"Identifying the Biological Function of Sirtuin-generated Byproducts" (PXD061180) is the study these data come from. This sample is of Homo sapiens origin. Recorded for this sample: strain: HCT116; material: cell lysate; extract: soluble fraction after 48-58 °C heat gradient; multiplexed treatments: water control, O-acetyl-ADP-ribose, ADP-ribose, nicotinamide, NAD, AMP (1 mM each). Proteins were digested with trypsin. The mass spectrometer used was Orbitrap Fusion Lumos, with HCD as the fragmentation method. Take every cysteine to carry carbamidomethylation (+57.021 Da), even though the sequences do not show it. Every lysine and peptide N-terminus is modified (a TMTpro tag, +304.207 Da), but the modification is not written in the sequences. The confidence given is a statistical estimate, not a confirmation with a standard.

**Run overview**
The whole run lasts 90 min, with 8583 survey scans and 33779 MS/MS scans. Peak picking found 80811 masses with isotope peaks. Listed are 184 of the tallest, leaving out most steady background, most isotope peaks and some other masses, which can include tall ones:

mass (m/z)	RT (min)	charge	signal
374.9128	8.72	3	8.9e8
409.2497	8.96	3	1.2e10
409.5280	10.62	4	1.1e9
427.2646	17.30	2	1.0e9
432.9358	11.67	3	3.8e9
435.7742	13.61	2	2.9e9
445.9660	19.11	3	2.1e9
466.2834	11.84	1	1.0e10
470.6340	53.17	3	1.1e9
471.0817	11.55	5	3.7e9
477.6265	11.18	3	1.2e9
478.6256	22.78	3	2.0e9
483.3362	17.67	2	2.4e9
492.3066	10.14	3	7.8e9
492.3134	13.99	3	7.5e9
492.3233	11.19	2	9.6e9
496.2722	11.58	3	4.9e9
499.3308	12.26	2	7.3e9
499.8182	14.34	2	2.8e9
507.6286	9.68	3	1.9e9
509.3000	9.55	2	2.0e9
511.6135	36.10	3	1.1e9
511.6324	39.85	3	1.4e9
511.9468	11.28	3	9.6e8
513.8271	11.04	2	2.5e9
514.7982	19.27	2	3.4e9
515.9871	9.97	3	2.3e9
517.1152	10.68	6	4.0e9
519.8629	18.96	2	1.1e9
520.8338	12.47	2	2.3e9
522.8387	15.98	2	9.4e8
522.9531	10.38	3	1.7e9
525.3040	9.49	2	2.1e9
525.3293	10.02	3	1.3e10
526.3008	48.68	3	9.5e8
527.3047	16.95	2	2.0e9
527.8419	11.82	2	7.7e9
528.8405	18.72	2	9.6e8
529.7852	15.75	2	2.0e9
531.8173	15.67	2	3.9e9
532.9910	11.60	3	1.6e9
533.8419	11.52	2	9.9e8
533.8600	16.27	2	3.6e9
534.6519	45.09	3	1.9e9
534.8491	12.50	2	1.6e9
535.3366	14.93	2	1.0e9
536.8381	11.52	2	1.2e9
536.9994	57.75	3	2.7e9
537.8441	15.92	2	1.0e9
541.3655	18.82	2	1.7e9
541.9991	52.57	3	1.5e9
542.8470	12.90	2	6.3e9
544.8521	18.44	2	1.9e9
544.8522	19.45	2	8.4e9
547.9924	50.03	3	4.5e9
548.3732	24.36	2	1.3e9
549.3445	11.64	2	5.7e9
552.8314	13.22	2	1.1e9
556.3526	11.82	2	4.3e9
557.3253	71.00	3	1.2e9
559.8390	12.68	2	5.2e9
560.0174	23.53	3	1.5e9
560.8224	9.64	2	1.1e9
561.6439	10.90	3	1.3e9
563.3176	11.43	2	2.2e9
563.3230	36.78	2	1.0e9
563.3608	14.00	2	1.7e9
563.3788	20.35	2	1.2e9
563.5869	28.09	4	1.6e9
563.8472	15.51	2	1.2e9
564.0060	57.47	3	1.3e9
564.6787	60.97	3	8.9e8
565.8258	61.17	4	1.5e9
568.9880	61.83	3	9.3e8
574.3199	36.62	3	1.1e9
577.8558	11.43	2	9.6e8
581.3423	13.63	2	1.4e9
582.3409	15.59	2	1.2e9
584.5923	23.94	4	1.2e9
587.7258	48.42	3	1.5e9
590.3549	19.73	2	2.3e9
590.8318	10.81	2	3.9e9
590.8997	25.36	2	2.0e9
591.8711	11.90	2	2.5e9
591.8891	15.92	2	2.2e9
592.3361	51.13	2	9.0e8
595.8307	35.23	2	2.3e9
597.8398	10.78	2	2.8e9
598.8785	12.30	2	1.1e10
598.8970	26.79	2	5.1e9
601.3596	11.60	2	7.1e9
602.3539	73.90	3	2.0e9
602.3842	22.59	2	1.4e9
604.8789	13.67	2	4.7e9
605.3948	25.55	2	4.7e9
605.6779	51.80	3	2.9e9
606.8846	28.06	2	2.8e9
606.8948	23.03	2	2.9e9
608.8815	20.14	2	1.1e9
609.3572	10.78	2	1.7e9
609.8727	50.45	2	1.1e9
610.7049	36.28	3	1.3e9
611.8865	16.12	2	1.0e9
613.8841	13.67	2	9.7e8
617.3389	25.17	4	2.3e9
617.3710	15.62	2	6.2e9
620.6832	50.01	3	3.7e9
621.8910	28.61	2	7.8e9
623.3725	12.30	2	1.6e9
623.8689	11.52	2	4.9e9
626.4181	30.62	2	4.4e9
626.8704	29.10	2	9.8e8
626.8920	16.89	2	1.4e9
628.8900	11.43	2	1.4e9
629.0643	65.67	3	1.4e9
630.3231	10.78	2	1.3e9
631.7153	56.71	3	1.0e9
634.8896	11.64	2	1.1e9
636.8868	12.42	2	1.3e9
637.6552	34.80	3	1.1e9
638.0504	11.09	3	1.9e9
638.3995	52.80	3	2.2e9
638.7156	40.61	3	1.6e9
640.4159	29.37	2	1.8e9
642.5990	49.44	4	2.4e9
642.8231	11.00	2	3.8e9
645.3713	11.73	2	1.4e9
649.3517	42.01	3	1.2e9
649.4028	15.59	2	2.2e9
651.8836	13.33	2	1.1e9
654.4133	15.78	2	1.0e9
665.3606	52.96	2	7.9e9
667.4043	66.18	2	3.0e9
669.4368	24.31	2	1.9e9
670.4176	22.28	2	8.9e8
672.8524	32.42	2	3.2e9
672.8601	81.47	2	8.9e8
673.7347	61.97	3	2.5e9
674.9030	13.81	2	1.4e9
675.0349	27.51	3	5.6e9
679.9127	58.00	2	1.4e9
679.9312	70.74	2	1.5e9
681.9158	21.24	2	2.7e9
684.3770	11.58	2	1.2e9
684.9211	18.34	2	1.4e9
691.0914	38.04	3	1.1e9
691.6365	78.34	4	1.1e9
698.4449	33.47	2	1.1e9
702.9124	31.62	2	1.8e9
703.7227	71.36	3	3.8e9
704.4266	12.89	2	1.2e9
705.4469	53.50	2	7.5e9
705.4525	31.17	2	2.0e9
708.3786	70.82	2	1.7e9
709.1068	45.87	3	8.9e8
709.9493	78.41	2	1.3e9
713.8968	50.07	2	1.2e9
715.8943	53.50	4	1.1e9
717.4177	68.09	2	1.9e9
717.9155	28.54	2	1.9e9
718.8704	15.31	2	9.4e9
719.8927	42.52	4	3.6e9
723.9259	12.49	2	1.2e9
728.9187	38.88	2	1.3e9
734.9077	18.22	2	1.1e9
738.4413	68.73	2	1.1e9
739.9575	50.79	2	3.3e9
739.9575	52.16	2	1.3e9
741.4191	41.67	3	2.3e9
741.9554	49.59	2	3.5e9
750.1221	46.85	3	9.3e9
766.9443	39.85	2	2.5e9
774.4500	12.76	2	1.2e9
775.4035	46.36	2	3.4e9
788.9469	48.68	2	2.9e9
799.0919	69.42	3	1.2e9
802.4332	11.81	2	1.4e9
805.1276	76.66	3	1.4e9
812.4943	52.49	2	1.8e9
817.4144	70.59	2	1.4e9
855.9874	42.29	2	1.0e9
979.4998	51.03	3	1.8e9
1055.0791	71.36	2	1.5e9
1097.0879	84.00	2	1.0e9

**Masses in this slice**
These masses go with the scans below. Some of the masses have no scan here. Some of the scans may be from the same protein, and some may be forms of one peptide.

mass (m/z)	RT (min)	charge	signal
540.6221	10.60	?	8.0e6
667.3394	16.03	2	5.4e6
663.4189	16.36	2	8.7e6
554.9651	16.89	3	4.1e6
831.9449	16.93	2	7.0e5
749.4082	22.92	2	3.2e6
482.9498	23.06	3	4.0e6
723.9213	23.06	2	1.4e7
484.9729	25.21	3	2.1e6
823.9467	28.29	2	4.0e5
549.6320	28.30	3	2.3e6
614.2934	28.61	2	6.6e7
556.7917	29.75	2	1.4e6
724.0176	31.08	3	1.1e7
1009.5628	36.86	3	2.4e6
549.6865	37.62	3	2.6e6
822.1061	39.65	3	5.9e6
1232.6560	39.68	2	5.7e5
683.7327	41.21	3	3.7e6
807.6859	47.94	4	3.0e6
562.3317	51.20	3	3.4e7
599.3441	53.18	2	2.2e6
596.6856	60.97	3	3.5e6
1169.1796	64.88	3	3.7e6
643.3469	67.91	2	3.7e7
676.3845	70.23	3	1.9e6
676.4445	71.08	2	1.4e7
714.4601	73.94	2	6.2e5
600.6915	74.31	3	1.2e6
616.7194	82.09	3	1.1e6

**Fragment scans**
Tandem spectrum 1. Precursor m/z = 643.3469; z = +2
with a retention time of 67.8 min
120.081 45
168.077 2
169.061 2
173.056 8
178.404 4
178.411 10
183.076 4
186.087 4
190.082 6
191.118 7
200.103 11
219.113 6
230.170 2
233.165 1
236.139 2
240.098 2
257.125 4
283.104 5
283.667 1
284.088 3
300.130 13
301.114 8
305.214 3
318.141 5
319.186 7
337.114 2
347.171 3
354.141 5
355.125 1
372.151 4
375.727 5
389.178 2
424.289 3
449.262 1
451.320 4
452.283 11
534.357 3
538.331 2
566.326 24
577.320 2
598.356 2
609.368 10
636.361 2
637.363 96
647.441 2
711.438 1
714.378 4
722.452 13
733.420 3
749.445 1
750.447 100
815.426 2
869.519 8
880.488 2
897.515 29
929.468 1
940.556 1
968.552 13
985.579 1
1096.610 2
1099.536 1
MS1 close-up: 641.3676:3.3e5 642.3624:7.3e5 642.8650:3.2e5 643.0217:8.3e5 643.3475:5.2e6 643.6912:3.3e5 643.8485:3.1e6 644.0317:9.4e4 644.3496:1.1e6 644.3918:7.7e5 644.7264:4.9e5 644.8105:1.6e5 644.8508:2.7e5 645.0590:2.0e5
ID: FNALFAQGN [99%]
Peaks accounted for: 190.082 (y2), 318.141 (y3), 389.178 (y4), 452.283 (b1), 566.326 (b2), 637.363 (b3), 750.447 (b4), 897.515 (b5), 968.552 (b6), 1096.610 (b7), 173.056 (y2-NH3), 300.130 (y3-H2O), 301.114 (y3-NH3), 372.151 (y4-NH3), 733.420 (b4-NH3), 880.488 (b5-NH3), 424.289 (a1), 538.331 (a2), 609.368 (a3), 722.452 (a4), 869.519 (a5), 940.556 (a6), 186.087 (internal NA), 191.118 (internal FA-CO), 200.103 (internal AQ), 219.113 (internal FA), 257.125 (internal AQG), 347.171 (internal FAQ), 120.081 (imm F), 305.214 (tag ion)

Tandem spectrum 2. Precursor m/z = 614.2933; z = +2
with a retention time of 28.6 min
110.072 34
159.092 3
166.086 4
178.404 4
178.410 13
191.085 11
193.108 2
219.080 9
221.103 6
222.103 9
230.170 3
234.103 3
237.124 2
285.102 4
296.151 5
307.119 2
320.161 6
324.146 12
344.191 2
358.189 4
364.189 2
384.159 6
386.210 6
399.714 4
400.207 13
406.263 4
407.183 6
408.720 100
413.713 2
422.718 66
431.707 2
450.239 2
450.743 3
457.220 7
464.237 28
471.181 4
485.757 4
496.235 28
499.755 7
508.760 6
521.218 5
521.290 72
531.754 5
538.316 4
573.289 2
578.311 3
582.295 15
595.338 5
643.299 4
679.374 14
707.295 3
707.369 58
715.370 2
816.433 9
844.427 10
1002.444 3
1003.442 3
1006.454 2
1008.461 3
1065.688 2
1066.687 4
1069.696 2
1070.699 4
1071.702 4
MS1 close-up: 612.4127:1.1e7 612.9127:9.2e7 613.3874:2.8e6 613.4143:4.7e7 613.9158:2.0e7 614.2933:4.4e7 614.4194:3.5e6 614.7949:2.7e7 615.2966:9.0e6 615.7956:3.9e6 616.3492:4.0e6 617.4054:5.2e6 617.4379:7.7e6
ID: TDWHM(+15.99)AF [99%]
Peaks accounted for: 166.086 (y1), 237.124 (y2), 384.159 (y3), 521.218 (y4), 707.295 (y5), 406.263 (b1), 521.290 (b2), 707.369 (b3), 844.427 (b4), 422.718 (b4(2+)), 496.235 (b5(2+)), 531.754 (b6(2+)), 320.161 (y3-CH4SO), 457.220 (y4-CH4SO), 643.299 (y5-CH4SO), 413.713 (b4-H2O(2+)), 679.374 (a3), 816.433 (a4), 582.295 (parent-CH4SO(2+)), 191.085 (internal M(+15.99)A-CO), 219.080 (internal M(+15.99)A), 285.102 (internal HM(+15.99)), 296.151 (internal WH-CO), 324.146 (internal WH), 471.181 (internal WHM(+15.99)), 110.072 (imm H), 159.092 (imm W)

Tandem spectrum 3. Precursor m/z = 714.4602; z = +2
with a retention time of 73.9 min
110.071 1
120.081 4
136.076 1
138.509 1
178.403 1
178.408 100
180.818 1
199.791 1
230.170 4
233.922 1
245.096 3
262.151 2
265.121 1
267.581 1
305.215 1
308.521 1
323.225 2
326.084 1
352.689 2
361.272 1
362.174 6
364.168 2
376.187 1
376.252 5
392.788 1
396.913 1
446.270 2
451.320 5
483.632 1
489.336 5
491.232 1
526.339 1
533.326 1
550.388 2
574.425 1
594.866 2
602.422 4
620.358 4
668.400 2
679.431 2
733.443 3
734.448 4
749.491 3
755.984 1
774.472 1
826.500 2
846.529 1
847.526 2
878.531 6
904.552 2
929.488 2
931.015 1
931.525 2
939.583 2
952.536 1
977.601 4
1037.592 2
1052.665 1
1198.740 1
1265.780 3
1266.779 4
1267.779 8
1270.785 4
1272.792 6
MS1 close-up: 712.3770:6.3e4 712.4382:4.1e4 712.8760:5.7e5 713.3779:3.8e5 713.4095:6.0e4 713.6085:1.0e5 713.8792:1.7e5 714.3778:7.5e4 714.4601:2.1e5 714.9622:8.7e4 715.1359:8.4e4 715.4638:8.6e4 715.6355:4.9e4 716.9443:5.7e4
ID: ALLFEVK [99%]
Peaks accounted for: 451.320 (y1), 550.388 (y2), 679.431 (y3), 826.500 (y4), 939.583 (y5), 1052.665 (y6), 376.252 (b1), 489.336 (b2), 602.422 (b3), 749.491 (b4), 878.531 (b5), 977.601 (b6), 574.425 (a3), 120.081 (imm F), 305.215 (tag ion)

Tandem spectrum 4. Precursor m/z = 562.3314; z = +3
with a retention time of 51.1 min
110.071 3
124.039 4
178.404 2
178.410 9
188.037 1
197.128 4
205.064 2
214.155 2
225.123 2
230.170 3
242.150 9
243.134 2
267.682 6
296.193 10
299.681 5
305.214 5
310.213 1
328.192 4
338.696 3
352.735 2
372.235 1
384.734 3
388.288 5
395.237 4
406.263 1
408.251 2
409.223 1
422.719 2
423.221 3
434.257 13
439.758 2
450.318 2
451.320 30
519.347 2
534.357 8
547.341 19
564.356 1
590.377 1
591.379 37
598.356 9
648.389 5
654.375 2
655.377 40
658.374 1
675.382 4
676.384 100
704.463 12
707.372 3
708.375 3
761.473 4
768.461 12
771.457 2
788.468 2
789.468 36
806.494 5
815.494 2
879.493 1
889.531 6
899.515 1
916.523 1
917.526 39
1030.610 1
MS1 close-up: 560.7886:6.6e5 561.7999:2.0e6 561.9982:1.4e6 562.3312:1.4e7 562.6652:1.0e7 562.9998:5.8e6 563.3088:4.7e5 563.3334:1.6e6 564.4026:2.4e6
ID: ELELQIGM(+15.99)K [99%]
Peaks accounted for: 451.320 (y1), 598.356 (y2), 299.681 (y2(2+)), 655.377 (y3), 328.192 (y3(2+)), 768.461 (y4), 384.734 (y4(2+)), 434.257 (b1), 547.341 (b2), 676.384 (b3), 789.468 (b4), 917.526 (b5), 1030.610 (b6), 534.357 (y2-CH4SO), 267.682 (y2-CH4SO(2+)), 591.379 (y3-CH4SO), 296.193 (y3-CH4SO(2+)), 704.463 (y4-CH4SO), 352.735 (y4-CH4SO(2+)), 879.493 (y5-NH3), 658.374 (b3-H2O), 771.457 (b4-H2O), 899.515 (b5-H2O), 406.263 (a1), 519.347 (a2), 648.389 (a3), 761.473 (a4), 889.531 (a5), 205.064 (internal GM(+15.99)), 214.155 (internal LQ-CO), 225.123 (internal LE-H2O), 242.150 (internal LQ), 243.134 (internal LE), 305.214 (tag ion)

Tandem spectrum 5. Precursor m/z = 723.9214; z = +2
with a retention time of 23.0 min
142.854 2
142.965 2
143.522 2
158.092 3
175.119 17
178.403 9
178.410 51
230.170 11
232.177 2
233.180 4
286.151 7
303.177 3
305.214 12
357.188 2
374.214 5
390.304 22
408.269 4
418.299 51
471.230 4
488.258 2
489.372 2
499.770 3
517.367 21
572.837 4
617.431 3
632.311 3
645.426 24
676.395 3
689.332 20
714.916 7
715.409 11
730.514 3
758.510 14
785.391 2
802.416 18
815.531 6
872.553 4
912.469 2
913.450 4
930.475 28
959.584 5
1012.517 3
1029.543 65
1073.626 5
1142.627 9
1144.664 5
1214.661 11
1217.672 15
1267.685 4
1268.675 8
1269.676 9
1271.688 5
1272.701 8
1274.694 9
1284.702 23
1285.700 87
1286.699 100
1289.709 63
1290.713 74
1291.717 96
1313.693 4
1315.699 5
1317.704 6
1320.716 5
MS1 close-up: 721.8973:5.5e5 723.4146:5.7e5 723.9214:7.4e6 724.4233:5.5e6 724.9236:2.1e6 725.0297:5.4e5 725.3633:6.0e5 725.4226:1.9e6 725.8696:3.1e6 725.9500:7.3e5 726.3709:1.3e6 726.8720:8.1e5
ID: IVQLGGSNAQR [99%]
Peaks accounted for: 175.119 (y1), 303.177 (y2), 374.214 (y3), 488.258 (y4), 632.311 (y6), 689.332 (y7), 802.416 (y8), 930.475 (y9), 1029.543 (y10), 418.299 (b1), 517.367 (b2), 645.426 (b3), 758.510 (b4), 815.531 (b5), 872.553 (b6), 959.584 (b7), 1073.626 (b8), 1144.664 (b9), 158.092 (y1-NH3), 286.151 (y2-NH3), 357.188 (y3-NH3), 471.230 (y4-NH3), 785.391 (y8-NH3), 912.469 (y9-H2O), 913.450 (y9-NH3), 1012.517 (y10-NH3), 390.304 (a1), 489.372 (a2), 617.431 (a3), 730.514 (a4), 714.916 (parent-H2O(2+)), 715.409 (parent-NH3(2+)), 305.214 (tag ion)

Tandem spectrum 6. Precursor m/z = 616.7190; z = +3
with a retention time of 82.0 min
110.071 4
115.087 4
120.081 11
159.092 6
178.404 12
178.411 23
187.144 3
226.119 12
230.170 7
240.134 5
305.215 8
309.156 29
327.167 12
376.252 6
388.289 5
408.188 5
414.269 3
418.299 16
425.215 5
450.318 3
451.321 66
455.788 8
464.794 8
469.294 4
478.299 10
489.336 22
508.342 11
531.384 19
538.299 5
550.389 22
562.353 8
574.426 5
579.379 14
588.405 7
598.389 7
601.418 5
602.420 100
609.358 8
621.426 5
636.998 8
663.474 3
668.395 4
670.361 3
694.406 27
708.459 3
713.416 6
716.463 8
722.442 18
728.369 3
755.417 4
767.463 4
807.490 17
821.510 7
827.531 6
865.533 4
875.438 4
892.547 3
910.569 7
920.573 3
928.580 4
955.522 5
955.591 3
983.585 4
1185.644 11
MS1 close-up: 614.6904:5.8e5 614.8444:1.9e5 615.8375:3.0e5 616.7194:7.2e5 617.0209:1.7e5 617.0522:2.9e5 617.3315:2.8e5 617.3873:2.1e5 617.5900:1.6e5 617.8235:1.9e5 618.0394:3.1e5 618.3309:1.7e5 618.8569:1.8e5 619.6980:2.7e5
ID: not identified

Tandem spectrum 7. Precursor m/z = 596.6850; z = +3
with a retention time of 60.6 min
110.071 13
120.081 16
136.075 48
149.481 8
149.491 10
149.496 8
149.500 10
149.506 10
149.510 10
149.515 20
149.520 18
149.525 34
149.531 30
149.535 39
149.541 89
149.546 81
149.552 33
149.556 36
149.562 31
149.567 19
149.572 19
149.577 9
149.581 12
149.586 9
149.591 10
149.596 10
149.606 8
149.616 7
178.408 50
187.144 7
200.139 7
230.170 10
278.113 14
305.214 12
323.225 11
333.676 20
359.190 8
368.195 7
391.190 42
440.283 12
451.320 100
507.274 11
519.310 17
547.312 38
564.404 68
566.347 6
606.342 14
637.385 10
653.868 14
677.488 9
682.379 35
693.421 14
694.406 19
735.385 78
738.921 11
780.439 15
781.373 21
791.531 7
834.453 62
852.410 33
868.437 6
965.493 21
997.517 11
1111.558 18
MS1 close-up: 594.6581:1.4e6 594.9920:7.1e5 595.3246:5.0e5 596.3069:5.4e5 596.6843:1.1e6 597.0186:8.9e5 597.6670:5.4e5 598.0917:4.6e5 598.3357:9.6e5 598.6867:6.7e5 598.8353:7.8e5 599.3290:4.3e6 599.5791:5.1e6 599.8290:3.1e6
ID: SDVEVYNIIK [99%]
Peaks accounted for: 451.320 (y1), 564.404 (y2), 677.488 (y3), 791.531 (y4), 507.274 (b2), 606.342 (b3), 735.385 (b4), 834.453 (b5), 997.517 (b6), 1111.558 (b7), 136.075 (imm Y), 305.214 (tag ion)

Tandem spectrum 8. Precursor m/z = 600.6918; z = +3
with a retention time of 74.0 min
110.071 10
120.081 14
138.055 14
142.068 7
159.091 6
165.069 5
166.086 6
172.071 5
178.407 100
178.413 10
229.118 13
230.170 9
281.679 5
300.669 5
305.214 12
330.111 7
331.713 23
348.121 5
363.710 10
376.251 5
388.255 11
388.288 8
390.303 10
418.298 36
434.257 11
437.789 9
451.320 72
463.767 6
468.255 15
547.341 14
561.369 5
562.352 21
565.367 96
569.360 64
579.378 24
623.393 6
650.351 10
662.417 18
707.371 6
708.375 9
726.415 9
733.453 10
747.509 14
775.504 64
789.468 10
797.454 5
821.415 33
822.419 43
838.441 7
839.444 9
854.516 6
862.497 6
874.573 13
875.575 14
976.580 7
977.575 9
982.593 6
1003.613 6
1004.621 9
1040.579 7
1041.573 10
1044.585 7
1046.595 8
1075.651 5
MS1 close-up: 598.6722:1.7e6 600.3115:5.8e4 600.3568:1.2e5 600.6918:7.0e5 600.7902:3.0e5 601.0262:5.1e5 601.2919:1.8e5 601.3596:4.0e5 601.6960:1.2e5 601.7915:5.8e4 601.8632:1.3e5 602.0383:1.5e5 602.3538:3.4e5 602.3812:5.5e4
ID: LFPIVEAM(+15.99)QK [99%]
Peaks accounted for: 451.320 (y1), 579.378 (y2), 726.415 (y3), 363.710 (y3(2+)), 797.454 (y4), 418.298 (b1), 565.367 (b2), 662.417 (b3), 775.504 (b4), 874.573 (b5), 1003.613 (b6), 561.369 (y2-H2O), 562.352 (y2-NH3), 281.679 (y2-NH3(2+)), 331.713 (y3-CH4SO(2+)), 733.453 (y4-CH4SO), 862.497 (y5-CH4SO), 390.303 (a1), 747.509 (a4), 330.111 (internal EAM(+15.99)-H2O), 348.121 (internal EAM(+15.99)), 120.081 (imm F), 305.214 (tag ion), 875.575 (b5 13C)

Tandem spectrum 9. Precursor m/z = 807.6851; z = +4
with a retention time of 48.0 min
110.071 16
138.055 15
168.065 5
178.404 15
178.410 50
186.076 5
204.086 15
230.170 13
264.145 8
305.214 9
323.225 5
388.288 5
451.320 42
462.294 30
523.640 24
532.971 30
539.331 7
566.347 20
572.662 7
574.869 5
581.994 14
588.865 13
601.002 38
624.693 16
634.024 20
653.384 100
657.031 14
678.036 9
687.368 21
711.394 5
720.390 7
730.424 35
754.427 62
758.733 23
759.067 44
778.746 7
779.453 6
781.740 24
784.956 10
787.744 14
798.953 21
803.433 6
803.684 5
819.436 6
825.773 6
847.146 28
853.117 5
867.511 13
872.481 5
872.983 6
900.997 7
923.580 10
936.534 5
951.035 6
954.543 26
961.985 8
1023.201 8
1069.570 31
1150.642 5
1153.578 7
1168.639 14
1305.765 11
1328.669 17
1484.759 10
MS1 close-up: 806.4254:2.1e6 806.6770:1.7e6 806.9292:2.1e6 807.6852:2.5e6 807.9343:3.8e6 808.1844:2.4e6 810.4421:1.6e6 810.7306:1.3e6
ID: KGEPGVEPGHFGVCVDSLTSDK [99%]
Peaks accounted for: 451.320 (y1), 566.347 (y2), 653.384 (y3), 754.427 (y4), 867.511 (y5), 954.543 (y6), 1069.570 (y7), 1168.639 (y8), 1328.669 (y9), 1484.759 (y11), 961.985 (y15(2+)), 923.580 (b3), 462.294 (b3(2+)), 539.331 (b5(2+)), 588.865 (b6(2+)), 1305.765 (b7), 730.424 (b9(2+)), 798.953 (b10(2+)), 532.971 (b10(3+)), 872.481 (b11(2+)), 581.994 (b11(3+)), 900.997 (b12(2+)), 601.002 (b12(3+)), 634.024 (b13(3+)), 687.368 (b14(3+)), 720.390 (b15(3+)), 758.733 (b16(3+)), 787.744 (b17(3+)), 936.534 (y6-H2O), 803.433 (parent-NH3(4+)), 110.071 (imm H), 305.214 (tag ion), 759.067 (b16(3+) 13C), 803.684 (parent-NH3(4+) 13C), 872.983 (b11(2+) 13C)

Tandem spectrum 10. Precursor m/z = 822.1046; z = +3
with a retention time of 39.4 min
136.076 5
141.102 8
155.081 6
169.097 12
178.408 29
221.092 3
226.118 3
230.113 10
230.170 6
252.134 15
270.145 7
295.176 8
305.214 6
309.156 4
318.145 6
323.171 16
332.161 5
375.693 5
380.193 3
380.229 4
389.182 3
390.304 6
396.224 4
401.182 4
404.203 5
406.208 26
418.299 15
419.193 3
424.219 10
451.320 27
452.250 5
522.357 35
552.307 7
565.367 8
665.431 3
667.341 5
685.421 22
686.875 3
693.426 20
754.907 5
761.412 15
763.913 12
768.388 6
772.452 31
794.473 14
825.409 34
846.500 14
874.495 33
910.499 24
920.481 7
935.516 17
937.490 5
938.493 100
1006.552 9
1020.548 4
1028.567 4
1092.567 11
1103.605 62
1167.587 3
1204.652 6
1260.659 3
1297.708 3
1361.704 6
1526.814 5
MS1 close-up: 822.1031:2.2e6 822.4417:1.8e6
ID: M(+15.99)TNTGLPGPATPAYSYAK [99%]
Peaks accounted for: 451.320 (y1), 522.357 (y2), 685.421 (y3), 772.452 (y4), 935.516 (y5), 1006.552 (y6), 1103.605 (y7), 552.307 (y7(2+)), 1204.652 (y8), 686.875 (y10(2+)), 1526.814 (y12), 763.913 (y12(2+)), 452.250 (b1), 667.341 (b3), 768.388 (b4), 825.409 (b5), 938.493 (b6), 1092.567 (b8), 1260.659 (b10), 1361.704 (b11), 754.907 (y12-H2O(2+)), 761.412 (b5-CH4SO), 874.495 (b6-CH4SO), 920.481 (b6-H2O), 1028.567 (b8-CH4SO), 1297.708 (b11-CH4SO), 910.499 (a6), 141.102 (internal PA-CO), 155.081 (internal PG), 169.097 (internal PA), 226.118 (internal GPA), 252.134 (internal PGP), 270.145 (internal PAT), 323.171 (internal PGPA), 332.161 (internal PAY), 419.193 (internal PAYS), 424.219 (internal PGPAT), 136.076 (imm Y), 305.214 (tag ion)

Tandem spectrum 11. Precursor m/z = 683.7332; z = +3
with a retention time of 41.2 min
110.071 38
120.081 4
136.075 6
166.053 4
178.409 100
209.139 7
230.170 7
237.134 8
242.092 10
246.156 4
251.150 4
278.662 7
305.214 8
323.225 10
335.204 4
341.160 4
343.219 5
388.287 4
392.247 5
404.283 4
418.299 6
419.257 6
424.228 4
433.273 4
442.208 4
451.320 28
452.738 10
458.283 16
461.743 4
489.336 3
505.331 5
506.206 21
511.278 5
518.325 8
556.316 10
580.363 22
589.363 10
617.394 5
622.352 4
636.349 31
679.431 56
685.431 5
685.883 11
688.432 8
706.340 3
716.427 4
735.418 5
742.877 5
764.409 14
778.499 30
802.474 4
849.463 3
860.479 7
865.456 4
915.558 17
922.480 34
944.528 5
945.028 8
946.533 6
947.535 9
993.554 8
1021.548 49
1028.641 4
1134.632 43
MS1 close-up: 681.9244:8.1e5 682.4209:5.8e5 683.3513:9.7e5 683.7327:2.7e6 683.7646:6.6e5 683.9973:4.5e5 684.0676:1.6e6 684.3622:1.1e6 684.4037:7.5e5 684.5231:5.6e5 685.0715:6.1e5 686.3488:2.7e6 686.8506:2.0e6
ID: SISGDTGVIHVVEK [99%]
Peaks accounted for: 451.320 (y1), 580.363 (y2), 679.431 (y3), 778.499 (y4), 915.558 (y5), 458.283 (y5(2+)), 1028.641 (y6), 392.247 (b1), 505.331 (b2), 764.409 (b5), 865.456 (b6), 922.480 (b7), 1021.548 (b8), 1134.632 (b9), 636.349 (b10(2+)), 685.883 (b11(2+)), 735.418 (b12(2+)), 993.554 (a8), 209.139 (internal HV-CO), 237.134 (internal HV), 251.150 (internal IH), 110.071 (imm H), 305.214 (tag ion)

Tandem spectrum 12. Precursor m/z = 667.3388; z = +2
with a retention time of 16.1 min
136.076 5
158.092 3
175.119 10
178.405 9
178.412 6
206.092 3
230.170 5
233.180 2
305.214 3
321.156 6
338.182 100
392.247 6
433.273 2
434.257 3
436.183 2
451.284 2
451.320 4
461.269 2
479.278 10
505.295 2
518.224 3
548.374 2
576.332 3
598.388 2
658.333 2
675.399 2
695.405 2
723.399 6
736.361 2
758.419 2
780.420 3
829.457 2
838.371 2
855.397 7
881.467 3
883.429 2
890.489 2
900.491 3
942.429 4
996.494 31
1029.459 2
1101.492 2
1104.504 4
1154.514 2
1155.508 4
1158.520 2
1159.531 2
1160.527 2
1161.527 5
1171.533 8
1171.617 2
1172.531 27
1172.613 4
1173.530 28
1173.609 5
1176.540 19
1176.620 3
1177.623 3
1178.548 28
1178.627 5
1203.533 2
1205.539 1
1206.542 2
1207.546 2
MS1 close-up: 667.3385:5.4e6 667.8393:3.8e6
ID: SSPFGTDYR [99%]
Peaks accounted for: 175.119 (y1), 338.182 (y2), 855.397 (y7), 942.429 (y8), 392.247 (b1), 479.278 (b2), 576.332 (b3), 723.399 (b4), 780.420 (b5), 881.467 (b6), 996.494 (b7), 158.092 (y1-NH3), 321.156 (y2-NH3), 436.183 (y3-NH3), 838.371 (y7-NH3), 461.269 (b2-H2O), 451.284 (a2), 695.405 (a4), 658.333 (parent-H2O(2+)), 518.224 (internal PFGTD), 136.076 (imm Y), 305.214 (tag ion)

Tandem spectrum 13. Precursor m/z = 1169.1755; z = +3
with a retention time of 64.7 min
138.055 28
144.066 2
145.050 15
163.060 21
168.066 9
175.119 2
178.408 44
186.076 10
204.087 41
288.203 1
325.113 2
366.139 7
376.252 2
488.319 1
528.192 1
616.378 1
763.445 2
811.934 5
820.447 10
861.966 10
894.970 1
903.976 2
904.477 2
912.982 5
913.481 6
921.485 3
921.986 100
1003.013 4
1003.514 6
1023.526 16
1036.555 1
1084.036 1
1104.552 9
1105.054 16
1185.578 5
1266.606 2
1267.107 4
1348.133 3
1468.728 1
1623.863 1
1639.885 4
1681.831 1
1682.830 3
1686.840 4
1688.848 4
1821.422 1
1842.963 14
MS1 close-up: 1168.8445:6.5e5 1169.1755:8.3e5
ID: AN(+1864.63)NSWFQSILR as its M+1 isotope [90%]
Peaks accounted for: 175.119 (y1), 288.203 (y2), 488.319 (y4), 616.378 (y5), 763.445 (y6), 1036.555 (y8), 376.252 (b1), 138.055 (oxonium HexNAc fragment), 144.066 (oxonium HexNAc fragment), 168.066 (oxonium HexNAc-2H2O), 186.076 (oxonium HexNAc-H2O), 204.087 (oxonium HexNAc), 366.139 (oxonium HexHexNAc), 528.192 (oxonium Hex2HexNAc), 820.447 (Y0(2+)), 921.986 (Y1(2+)), 1023.526 (Y2(2+)), 1104.552 (Y3(2+)), 1185.578 (Y4(2+)), 1266.606 (Y5(2+)), 1639.885 (Y0), 1842.963 (Y1), 1105.054 (Y3(2+) 13C), 1267.107 (Y5(2+) 13C)

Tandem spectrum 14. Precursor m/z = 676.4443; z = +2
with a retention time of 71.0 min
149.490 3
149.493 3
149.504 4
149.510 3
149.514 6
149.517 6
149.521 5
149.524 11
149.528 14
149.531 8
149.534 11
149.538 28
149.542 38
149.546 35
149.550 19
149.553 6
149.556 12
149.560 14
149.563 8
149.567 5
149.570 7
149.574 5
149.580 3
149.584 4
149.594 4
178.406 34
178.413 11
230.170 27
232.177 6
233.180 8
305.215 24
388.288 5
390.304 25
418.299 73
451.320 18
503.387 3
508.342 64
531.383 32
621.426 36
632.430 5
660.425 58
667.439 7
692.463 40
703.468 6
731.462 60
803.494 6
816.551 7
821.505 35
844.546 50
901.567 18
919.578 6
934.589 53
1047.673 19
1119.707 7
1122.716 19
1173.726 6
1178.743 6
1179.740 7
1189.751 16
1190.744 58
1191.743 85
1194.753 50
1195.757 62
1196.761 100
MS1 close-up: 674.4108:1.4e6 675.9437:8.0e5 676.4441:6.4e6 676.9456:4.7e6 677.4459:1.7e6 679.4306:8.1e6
ID: LLEALGK [50%] / IIEALGK [50%]
I/L variants: identical fragment masses.
Fragments explained for the leading candidate: 451.320 (y1), 508.342 (y2), 621.426 (y3), 692.463 (y4), 821.505 (y5), 934.589 (y6), 418.299 (b1), 531.383 (b2), 660.425 (b3), 731.462 (b4), 844.546 (b5), 901.567 (b6), 803.494 (y5-H2O), 390.304 (a1), 503.387 (a2), 632.430 (a3), 703.468 (a4), 816.551 (a5), 667.439 (parent-H2O(2+)), 305.215 (tag ion)

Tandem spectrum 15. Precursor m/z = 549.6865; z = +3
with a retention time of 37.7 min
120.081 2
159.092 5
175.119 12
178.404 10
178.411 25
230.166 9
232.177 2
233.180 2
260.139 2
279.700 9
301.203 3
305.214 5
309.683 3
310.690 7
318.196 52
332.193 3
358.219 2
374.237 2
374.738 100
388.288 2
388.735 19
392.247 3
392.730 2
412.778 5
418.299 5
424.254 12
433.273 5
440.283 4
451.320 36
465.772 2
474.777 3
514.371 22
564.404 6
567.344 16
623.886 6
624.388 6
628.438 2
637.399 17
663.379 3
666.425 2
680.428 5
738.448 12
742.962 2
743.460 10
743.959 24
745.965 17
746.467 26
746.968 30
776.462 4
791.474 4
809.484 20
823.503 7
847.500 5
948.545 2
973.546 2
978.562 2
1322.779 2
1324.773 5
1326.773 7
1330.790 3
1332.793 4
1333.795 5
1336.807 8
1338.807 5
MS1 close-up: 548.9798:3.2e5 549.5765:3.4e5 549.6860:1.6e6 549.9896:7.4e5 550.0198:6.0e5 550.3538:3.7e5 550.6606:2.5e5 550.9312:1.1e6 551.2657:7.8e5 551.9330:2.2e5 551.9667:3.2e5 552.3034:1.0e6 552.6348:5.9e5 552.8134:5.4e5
ID: SKPPDLLLR [90%]
Peaks accounted for: 175.119 (y1), 514.371 (y4), 823.503 (y7), 392.247 (b1), 412.778 (b2(2+)), 567.344 (b5(2+)), 623.886 (b6(2+)), 680.428 (b7(2+)), 305.214 (tag ion), 624.388 (b6(2+) 13C)

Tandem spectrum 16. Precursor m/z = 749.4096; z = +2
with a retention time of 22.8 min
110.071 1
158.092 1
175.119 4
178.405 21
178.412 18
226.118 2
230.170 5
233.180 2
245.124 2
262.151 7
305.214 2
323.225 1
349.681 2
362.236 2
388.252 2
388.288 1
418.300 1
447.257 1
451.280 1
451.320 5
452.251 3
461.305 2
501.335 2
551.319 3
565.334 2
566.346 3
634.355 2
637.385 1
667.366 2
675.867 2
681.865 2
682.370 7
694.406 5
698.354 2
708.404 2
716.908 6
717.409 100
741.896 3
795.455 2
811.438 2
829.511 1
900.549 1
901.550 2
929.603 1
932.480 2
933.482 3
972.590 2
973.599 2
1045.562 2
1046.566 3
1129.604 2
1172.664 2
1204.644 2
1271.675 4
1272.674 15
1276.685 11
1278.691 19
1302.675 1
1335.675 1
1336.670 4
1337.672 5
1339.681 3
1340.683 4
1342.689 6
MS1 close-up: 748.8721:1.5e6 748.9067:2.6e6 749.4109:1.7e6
ID: M(+15.99)LSQLAAAESR as its M+1 isotope [60%]
Peaks accounted for: 175.119 (y1), 262.151 (y2), 932.480 (y9), 1045.562 (y10), 452.251 (b1), 565.334 (b2), 158.092 (y1-NH3), 245.124 (y2-NH3), 501.335 (b2-CH4SO), 634.355 (b3-H2O), 829.511 (b5-CH4SO), 900.549 (b6-CH4SO), 716.908 (parent-CH4SO(2+)), 305.214 (tag ion), 717.409 (parent-CH4SO(2+) 13C), 901.550 (b6-CH4SO 13C), 933.482 (y9 13C), 1046.566 (y10 13C)

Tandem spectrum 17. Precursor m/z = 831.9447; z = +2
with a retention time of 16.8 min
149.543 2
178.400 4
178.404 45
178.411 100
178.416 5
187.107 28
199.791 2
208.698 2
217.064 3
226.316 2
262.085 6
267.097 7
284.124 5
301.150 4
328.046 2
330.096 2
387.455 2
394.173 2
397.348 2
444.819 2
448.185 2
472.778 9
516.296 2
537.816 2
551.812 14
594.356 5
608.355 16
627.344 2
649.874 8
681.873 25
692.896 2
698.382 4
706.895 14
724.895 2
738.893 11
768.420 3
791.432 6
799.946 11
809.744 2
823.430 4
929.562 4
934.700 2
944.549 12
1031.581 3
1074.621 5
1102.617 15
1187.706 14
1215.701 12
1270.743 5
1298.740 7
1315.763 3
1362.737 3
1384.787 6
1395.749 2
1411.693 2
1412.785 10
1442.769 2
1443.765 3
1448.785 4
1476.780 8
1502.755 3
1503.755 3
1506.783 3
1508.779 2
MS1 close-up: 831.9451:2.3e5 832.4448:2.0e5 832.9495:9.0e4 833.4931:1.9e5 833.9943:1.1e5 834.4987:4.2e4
ID: RPISADSAIM(+15.99)NPA [99%]
Peaks accounted for: 187.107 (y2), 301.150 (y3), 448.185 (y4), 944.549 (b6), 472.778 (b6(2+)), 1031.581 (b7), 516.296 (b7(2+)), 1102.617 (b8), 551.812 (b8(2+)), 1215.701 (b9), 608.355 (b9(2+)), 1362.737 (b10), 681.873 (b10(2+)), 1476.780 (b11), 738.893 (b11(2+)), 284.124 (y3-NH3), 1298.740 (b10-CH4SO), 1412.785 (b11-CH4SO), 1074.621 (a8), 1187.706 (a9), 1448.785 (a11), 799.946 (parent-CH4SO(2+)), 823.430 (parent-NH3(2+))

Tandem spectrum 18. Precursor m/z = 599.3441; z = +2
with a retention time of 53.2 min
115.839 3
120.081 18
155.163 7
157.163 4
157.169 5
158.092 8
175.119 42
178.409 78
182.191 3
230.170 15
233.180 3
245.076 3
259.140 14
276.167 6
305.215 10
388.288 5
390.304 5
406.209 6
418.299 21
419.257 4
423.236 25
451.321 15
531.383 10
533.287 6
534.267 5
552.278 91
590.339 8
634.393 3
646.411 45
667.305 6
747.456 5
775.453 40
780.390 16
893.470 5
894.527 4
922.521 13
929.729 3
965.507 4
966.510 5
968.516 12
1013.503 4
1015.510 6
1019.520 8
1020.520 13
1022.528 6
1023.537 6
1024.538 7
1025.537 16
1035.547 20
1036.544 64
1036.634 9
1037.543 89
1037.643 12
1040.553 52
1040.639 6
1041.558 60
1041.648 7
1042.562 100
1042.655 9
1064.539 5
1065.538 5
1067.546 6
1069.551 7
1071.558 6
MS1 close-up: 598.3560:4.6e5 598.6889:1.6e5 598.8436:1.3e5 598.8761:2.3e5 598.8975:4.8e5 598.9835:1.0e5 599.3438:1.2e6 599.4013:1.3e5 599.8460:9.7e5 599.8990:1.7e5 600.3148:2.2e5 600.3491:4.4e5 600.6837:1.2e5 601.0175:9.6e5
ID: LLDEFTR [99%]
Peaks accounted for: 175.119 (y1), 276.167 (y2), 423.236 (y3), 552.278 (y4), 667.305 (y5), 780.390 (y6), 418.299 (b1), 531.383 (b2), 646.411 (b3), 775.453 (b4), 922.521 (b5), 158.092 (y1-NH3), 259.140 (y2-NH3), 406.209 (y3-NH3), 534.267 (y4-H2O), 390.304 (a1), 747.456 (a4), 894.527 (a5), 590.339 (parent-H2O(2+)), 120.081 (imm F), 305.215 (tag ion)

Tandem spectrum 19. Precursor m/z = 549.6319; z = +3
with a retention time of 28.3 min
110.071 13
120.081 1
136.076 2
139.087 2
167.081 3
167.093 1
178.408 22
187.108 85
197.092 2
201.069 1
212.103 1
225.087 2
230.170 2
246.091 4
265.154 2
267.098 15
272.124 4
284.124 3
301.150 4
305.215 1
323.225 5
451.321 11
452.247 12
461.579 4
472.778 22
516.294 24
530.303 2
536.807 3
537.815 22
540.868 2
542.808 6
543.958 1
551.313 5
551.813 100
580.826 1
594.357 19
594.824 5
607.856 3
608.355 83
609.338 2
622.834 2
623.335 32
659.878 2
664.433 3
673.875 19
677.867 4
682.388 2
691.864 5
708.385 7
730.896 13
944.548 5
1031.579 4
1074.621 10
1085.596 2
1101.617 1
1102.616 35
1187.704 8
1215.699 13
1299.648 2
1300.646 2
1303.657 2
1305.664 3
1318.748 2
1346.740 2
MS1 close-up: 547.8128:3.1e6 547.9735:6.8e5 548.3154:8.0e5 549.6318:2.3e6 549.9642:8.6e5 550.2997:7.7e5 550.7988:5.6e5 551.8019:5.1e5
Compared with scan 17, the neutral mass is about 16.00 Da lighter. Shared peaks include that scan's b7, b7(2+), b8, b8(2+), b9, b9(2+), y2 and y3. Moved by the same mass, divided by the ion's charge: scan 17's b10 to 1346.740, b10(2+) to 673.875, b11(2+) to 730.896.
ID: RPISADSAIMNPA [98%]
Peaks accounted for: 187.108 (y2), 301.150 (y3), 944.548 (b6), 472.778 (b6(2+)), 1031.579 (b7), 516.294 (b7(2+)), 1102.616 (b8), 551.813 (b8(2+)), 1215.699 (b9), 608.355 (b9(2+)), 1346.740 (b10), 673.875 (b10(2+)), 730.896 (b11(2+)), 284.124 (y3-NH3), 1085.596 (b8-NH3), 542.808 (b8-H2O(2+)), 1074.621 (a8), 1187.704 (a9), 1318.748 (a10), 543.958 (parent-NH3(3+)), 212.103 (internal NP), 246.091 (internal MN), 305.215 (tag ion)

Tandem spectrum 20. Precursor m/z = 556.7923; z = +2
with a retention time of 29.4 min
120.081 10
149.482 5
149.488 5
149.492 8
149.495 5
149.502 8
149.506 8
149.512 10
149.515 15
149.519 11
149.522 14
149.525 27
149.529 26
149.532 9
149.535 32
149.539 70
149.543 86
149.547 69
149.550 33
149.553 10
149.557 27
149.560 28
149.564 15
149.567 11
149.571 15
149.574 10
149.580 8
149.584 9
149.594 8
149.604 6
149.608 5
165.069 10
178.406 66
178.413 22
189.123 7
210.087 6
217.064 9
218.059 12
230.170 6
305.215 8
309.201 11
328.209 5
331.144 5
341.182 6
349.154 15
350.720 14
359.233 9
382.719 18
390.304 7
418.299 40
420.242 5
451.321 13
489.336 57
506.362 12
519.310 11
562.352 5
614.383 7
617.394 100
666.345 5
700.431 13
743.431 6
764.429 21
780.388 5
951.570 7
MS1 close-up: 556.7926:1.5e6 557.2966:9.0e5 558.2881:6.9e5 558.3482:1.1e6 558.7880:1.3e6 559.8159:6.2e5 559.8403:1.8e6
ID: LAQM(+15.99)CGL [98%]
Peaks accounted for: 189.123 (y2), 349.154 (y3), 418.299 (b1), 489.336 (b2), 617.394 (b3), 764.429 (b4), 331.144 (y3-H2O), 700.431 (b4-CH4SO), 390.304 (a1), 305.215 (tag ion)

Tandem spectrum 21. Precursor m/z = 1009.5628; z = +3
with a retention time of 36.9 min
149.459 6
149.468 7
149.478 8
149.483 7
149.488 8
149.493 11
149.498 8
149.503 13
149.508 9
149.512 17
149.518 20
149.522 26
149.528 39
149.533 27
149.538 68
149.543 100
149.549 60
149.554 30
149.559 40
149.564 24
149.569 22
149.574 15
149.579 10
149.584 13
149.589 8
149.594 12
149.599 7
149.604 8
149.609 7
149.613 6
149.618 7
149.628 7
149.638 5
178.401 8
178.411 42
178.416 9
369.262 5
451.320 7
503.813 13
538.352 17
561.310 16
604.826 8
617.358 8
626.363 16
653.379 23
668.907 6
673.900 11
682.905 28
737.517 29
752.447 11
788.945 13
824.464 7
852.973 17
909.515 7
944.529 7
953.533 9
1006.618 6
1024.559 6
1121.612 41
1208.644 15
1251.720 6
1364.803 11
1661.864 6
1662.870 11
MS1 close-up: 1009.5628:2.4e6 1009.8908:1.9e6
ID: KPGDASSLPDAGLSPGSQVDSK as its M+1 isotope [99%]
Peaks accounted for: 451.320 (y1), 538.352 (y2), 653.379 (y3), 752.447 (y4), 1024.559 (y7), 1121.612 (y8), 561.310 (y8(2+)), 1208.644 (y9), 604.826 (y9(2+)), 1661.864 (y14), 737.517 (b1), 369.262 (b1(2+)), 1006.618 (b4), 503.813 (b4(2+)), 1251.720 (b7), 626.363 (b7(2+)), 1364.803 (b8), 682.905 (b8(2+)), 788.945 (b10(2+)), 824.464 (b11(2+)), 852.973 (b12(2+)), 909.515 (b13(2+)), 617.358 (b7-H2O(2+)), 673.900 (b8-H2O(2+)), 1662.870 (y14 13C)

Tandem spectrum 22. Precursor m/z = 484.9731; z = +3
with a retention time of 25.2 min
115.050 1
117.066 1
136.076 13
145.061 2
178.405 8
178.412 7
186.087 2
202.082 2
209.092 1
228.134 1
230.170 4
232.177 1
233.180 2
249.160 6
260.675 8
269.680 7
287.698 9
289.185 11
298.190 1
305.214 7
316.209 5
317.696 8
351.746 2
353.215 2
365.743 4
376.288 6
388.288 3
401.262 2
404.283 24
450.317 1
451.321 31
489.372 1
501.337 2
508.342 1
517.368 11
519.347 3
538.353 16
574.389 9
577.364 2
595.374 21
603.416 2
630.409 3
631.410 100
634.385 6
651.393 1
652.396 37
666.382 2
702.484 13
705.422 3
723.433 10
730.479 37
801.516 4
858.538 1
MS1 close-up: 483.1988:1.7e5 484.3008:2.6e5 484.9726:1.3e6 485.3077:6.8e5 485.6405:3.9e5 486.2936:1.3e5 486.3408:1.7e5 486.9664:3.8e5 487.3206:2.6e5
ID: no peptide assigned

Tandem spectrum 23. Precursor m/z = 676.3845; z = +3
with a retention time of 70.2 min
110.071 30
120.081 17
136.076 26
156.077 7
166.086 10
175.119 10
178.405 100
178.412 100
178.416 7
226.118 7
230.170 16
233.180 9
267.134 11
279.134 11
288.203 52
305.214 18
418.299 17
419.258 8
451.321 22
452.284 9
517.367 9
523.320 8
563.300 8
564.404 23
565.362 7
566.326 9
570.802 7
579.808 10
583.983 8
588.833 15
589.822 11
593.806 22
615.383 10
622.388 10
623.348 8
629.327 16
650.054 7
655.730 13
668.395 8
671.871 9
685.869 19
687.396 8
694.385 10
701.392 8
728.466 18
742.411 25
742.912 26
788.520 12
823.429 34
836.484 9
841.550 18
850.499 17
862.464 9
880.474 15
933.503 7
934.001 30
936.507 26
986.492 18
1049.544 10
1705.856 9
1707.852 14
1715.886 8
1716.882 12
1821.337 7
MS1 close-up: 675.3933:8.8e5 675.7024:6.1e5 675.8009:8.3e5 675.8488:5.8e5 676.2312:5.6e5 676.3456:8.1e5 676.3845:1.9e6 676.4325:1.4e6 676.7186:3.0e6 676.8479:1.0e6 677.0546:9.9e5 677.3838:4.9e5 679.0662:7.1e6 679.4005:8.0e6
ID: IVTGGSDN(+0.98)HLILVDLR [90%]
Peaks accounted for: 175.119 (y1), 288.203 (y2), 615.383 (y5), 728.466 (y6), 841.550 (y7), 418.299 (b1), 517.367 (b2), 1049.544 (b8), 593.806 (b9(2+)), 110.071 (imm H), 305.214 (tag ion)

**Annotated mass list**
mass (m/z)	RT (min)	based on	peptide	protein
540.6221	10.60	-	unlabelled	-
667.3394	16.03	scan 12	SSPFGTDYR	CTTNBP2NL
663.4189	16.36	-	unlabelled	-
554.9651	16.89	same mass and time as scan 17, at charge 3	RPISADSAIM(+15.99)NPA	CLTC
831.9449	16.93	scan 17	RPISADSAIM(+15.99)NPA	CLTC
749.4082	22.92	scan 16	M(+15.99)LSQLAAAESR as its M+1 isotope (uncertain)	CTTNBP2NL, if the peptide is right
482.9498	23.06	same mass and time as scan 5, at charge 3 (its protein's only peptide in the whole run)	IVQLGGSNAQR	TTC38 (rests on one peptide)
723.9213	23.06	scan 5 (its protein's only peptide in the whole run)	IVQLGGSNAQR	TTC38 (rests on one peptide)
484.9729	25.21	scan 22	unlabelled	-
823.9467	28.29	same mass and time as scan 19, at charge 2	RPISADSAIMNPA	CLTC
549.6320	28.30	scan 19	RPISADSAIMNPA	CLTC
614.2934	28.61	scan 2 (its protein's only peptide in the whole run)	TDWHM(+15.99)AF	PRRC1 (rests on one peptide)
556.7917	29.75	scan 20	LAQM(+15.99)CGL	CLTC
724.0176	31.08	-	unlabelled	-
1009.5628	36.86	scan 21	KPGDASSLPDAGLSPGSQVDSK as its M+1 isotope	MYO9B
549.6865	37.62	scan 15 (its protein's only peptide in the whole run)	SKPPDLLLR	A4GALT (rests on one peptide)
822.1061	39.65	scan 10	M(+15.99)TNTGLPGPATPAYSYAK	CTTNBP2NL
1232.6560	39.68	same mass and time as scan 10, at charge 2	M(+15.99)TNTGLPGPATPAYSYAK	CTTNBP2NL
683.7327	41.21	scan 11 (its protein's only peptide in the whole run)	SISGDTGVIHVVEK	NCSTN (rests on one peptide)
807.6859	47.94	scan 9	KGEPGVEPGHFGVCVDSLTSDK	MYO9B
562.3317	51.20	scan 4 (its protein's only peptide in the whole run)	ELELQIGM(+15.99)K	RUFY1 (rests on one peptide)
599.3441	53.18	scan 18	LLDEFTR	MYO9B
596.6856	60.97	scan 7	SDVEVYNIIK	SHMT1
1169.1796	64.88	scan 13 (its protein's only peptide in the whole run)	AN(+1864.63)NSWFQSILR as its M+1 isotope	NCSTN (rests on one peptide)
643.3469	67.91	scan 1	FNALFAQGN	CLTC
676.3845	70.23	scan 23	IVTGGSDN(+0.98)HLILVDLR	SHMT1
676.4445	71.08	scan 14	LLEALGK (I or L uncertain)	MYO9B (or a close relative)
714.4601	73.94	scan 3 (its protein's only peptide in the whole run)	ALLFEVK	ENTPD5 (rests on one peptide)
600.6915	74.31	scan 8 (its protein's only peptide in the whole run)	LFPIVEAM(+15.99)QK	XXYLT1 (rests on one peptide)
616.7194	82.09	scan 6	unlabelled	-

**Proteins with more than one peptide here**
- Scans 1, 17, 19 and 20: 3 peptides of Clathrin heavy chain 1 (CLTC, Q00610). These scans cover residues 64-76, 368-376 and 1268-1274 of its 1675 residues.
- Scans 7 and 23: 2 peptides of Serine hydroxymethyltransferase, cytosolic (SHMT1, P34896). These scans cover residues 29-38 and 349-364 of its 483 residues.
- Scans 9, 14, 18 and 21: 4 peptides of Unconventional myosin-IXb (MYO9B, Q13459). These scans cover residues 838-844, 1392-1413, 1595-1601 and 1688-1709 of its 2157 residues. 1 of the peptides could also come from a close relative.
- Scans 10 and 12: 2 peptides of CTTNBP2 N-terminal-like protein (CTTNBP2NL, Q9P2B4). These scans cover residues 330-347 and 526-534 of its 639 residues. Scan 16 may belong here too.
- Scans 11 and 13: 2 peptides of Nicastrin (NCSTN, Q92542). These scans cover residues 65-78 and 529-539 of its 709 residues.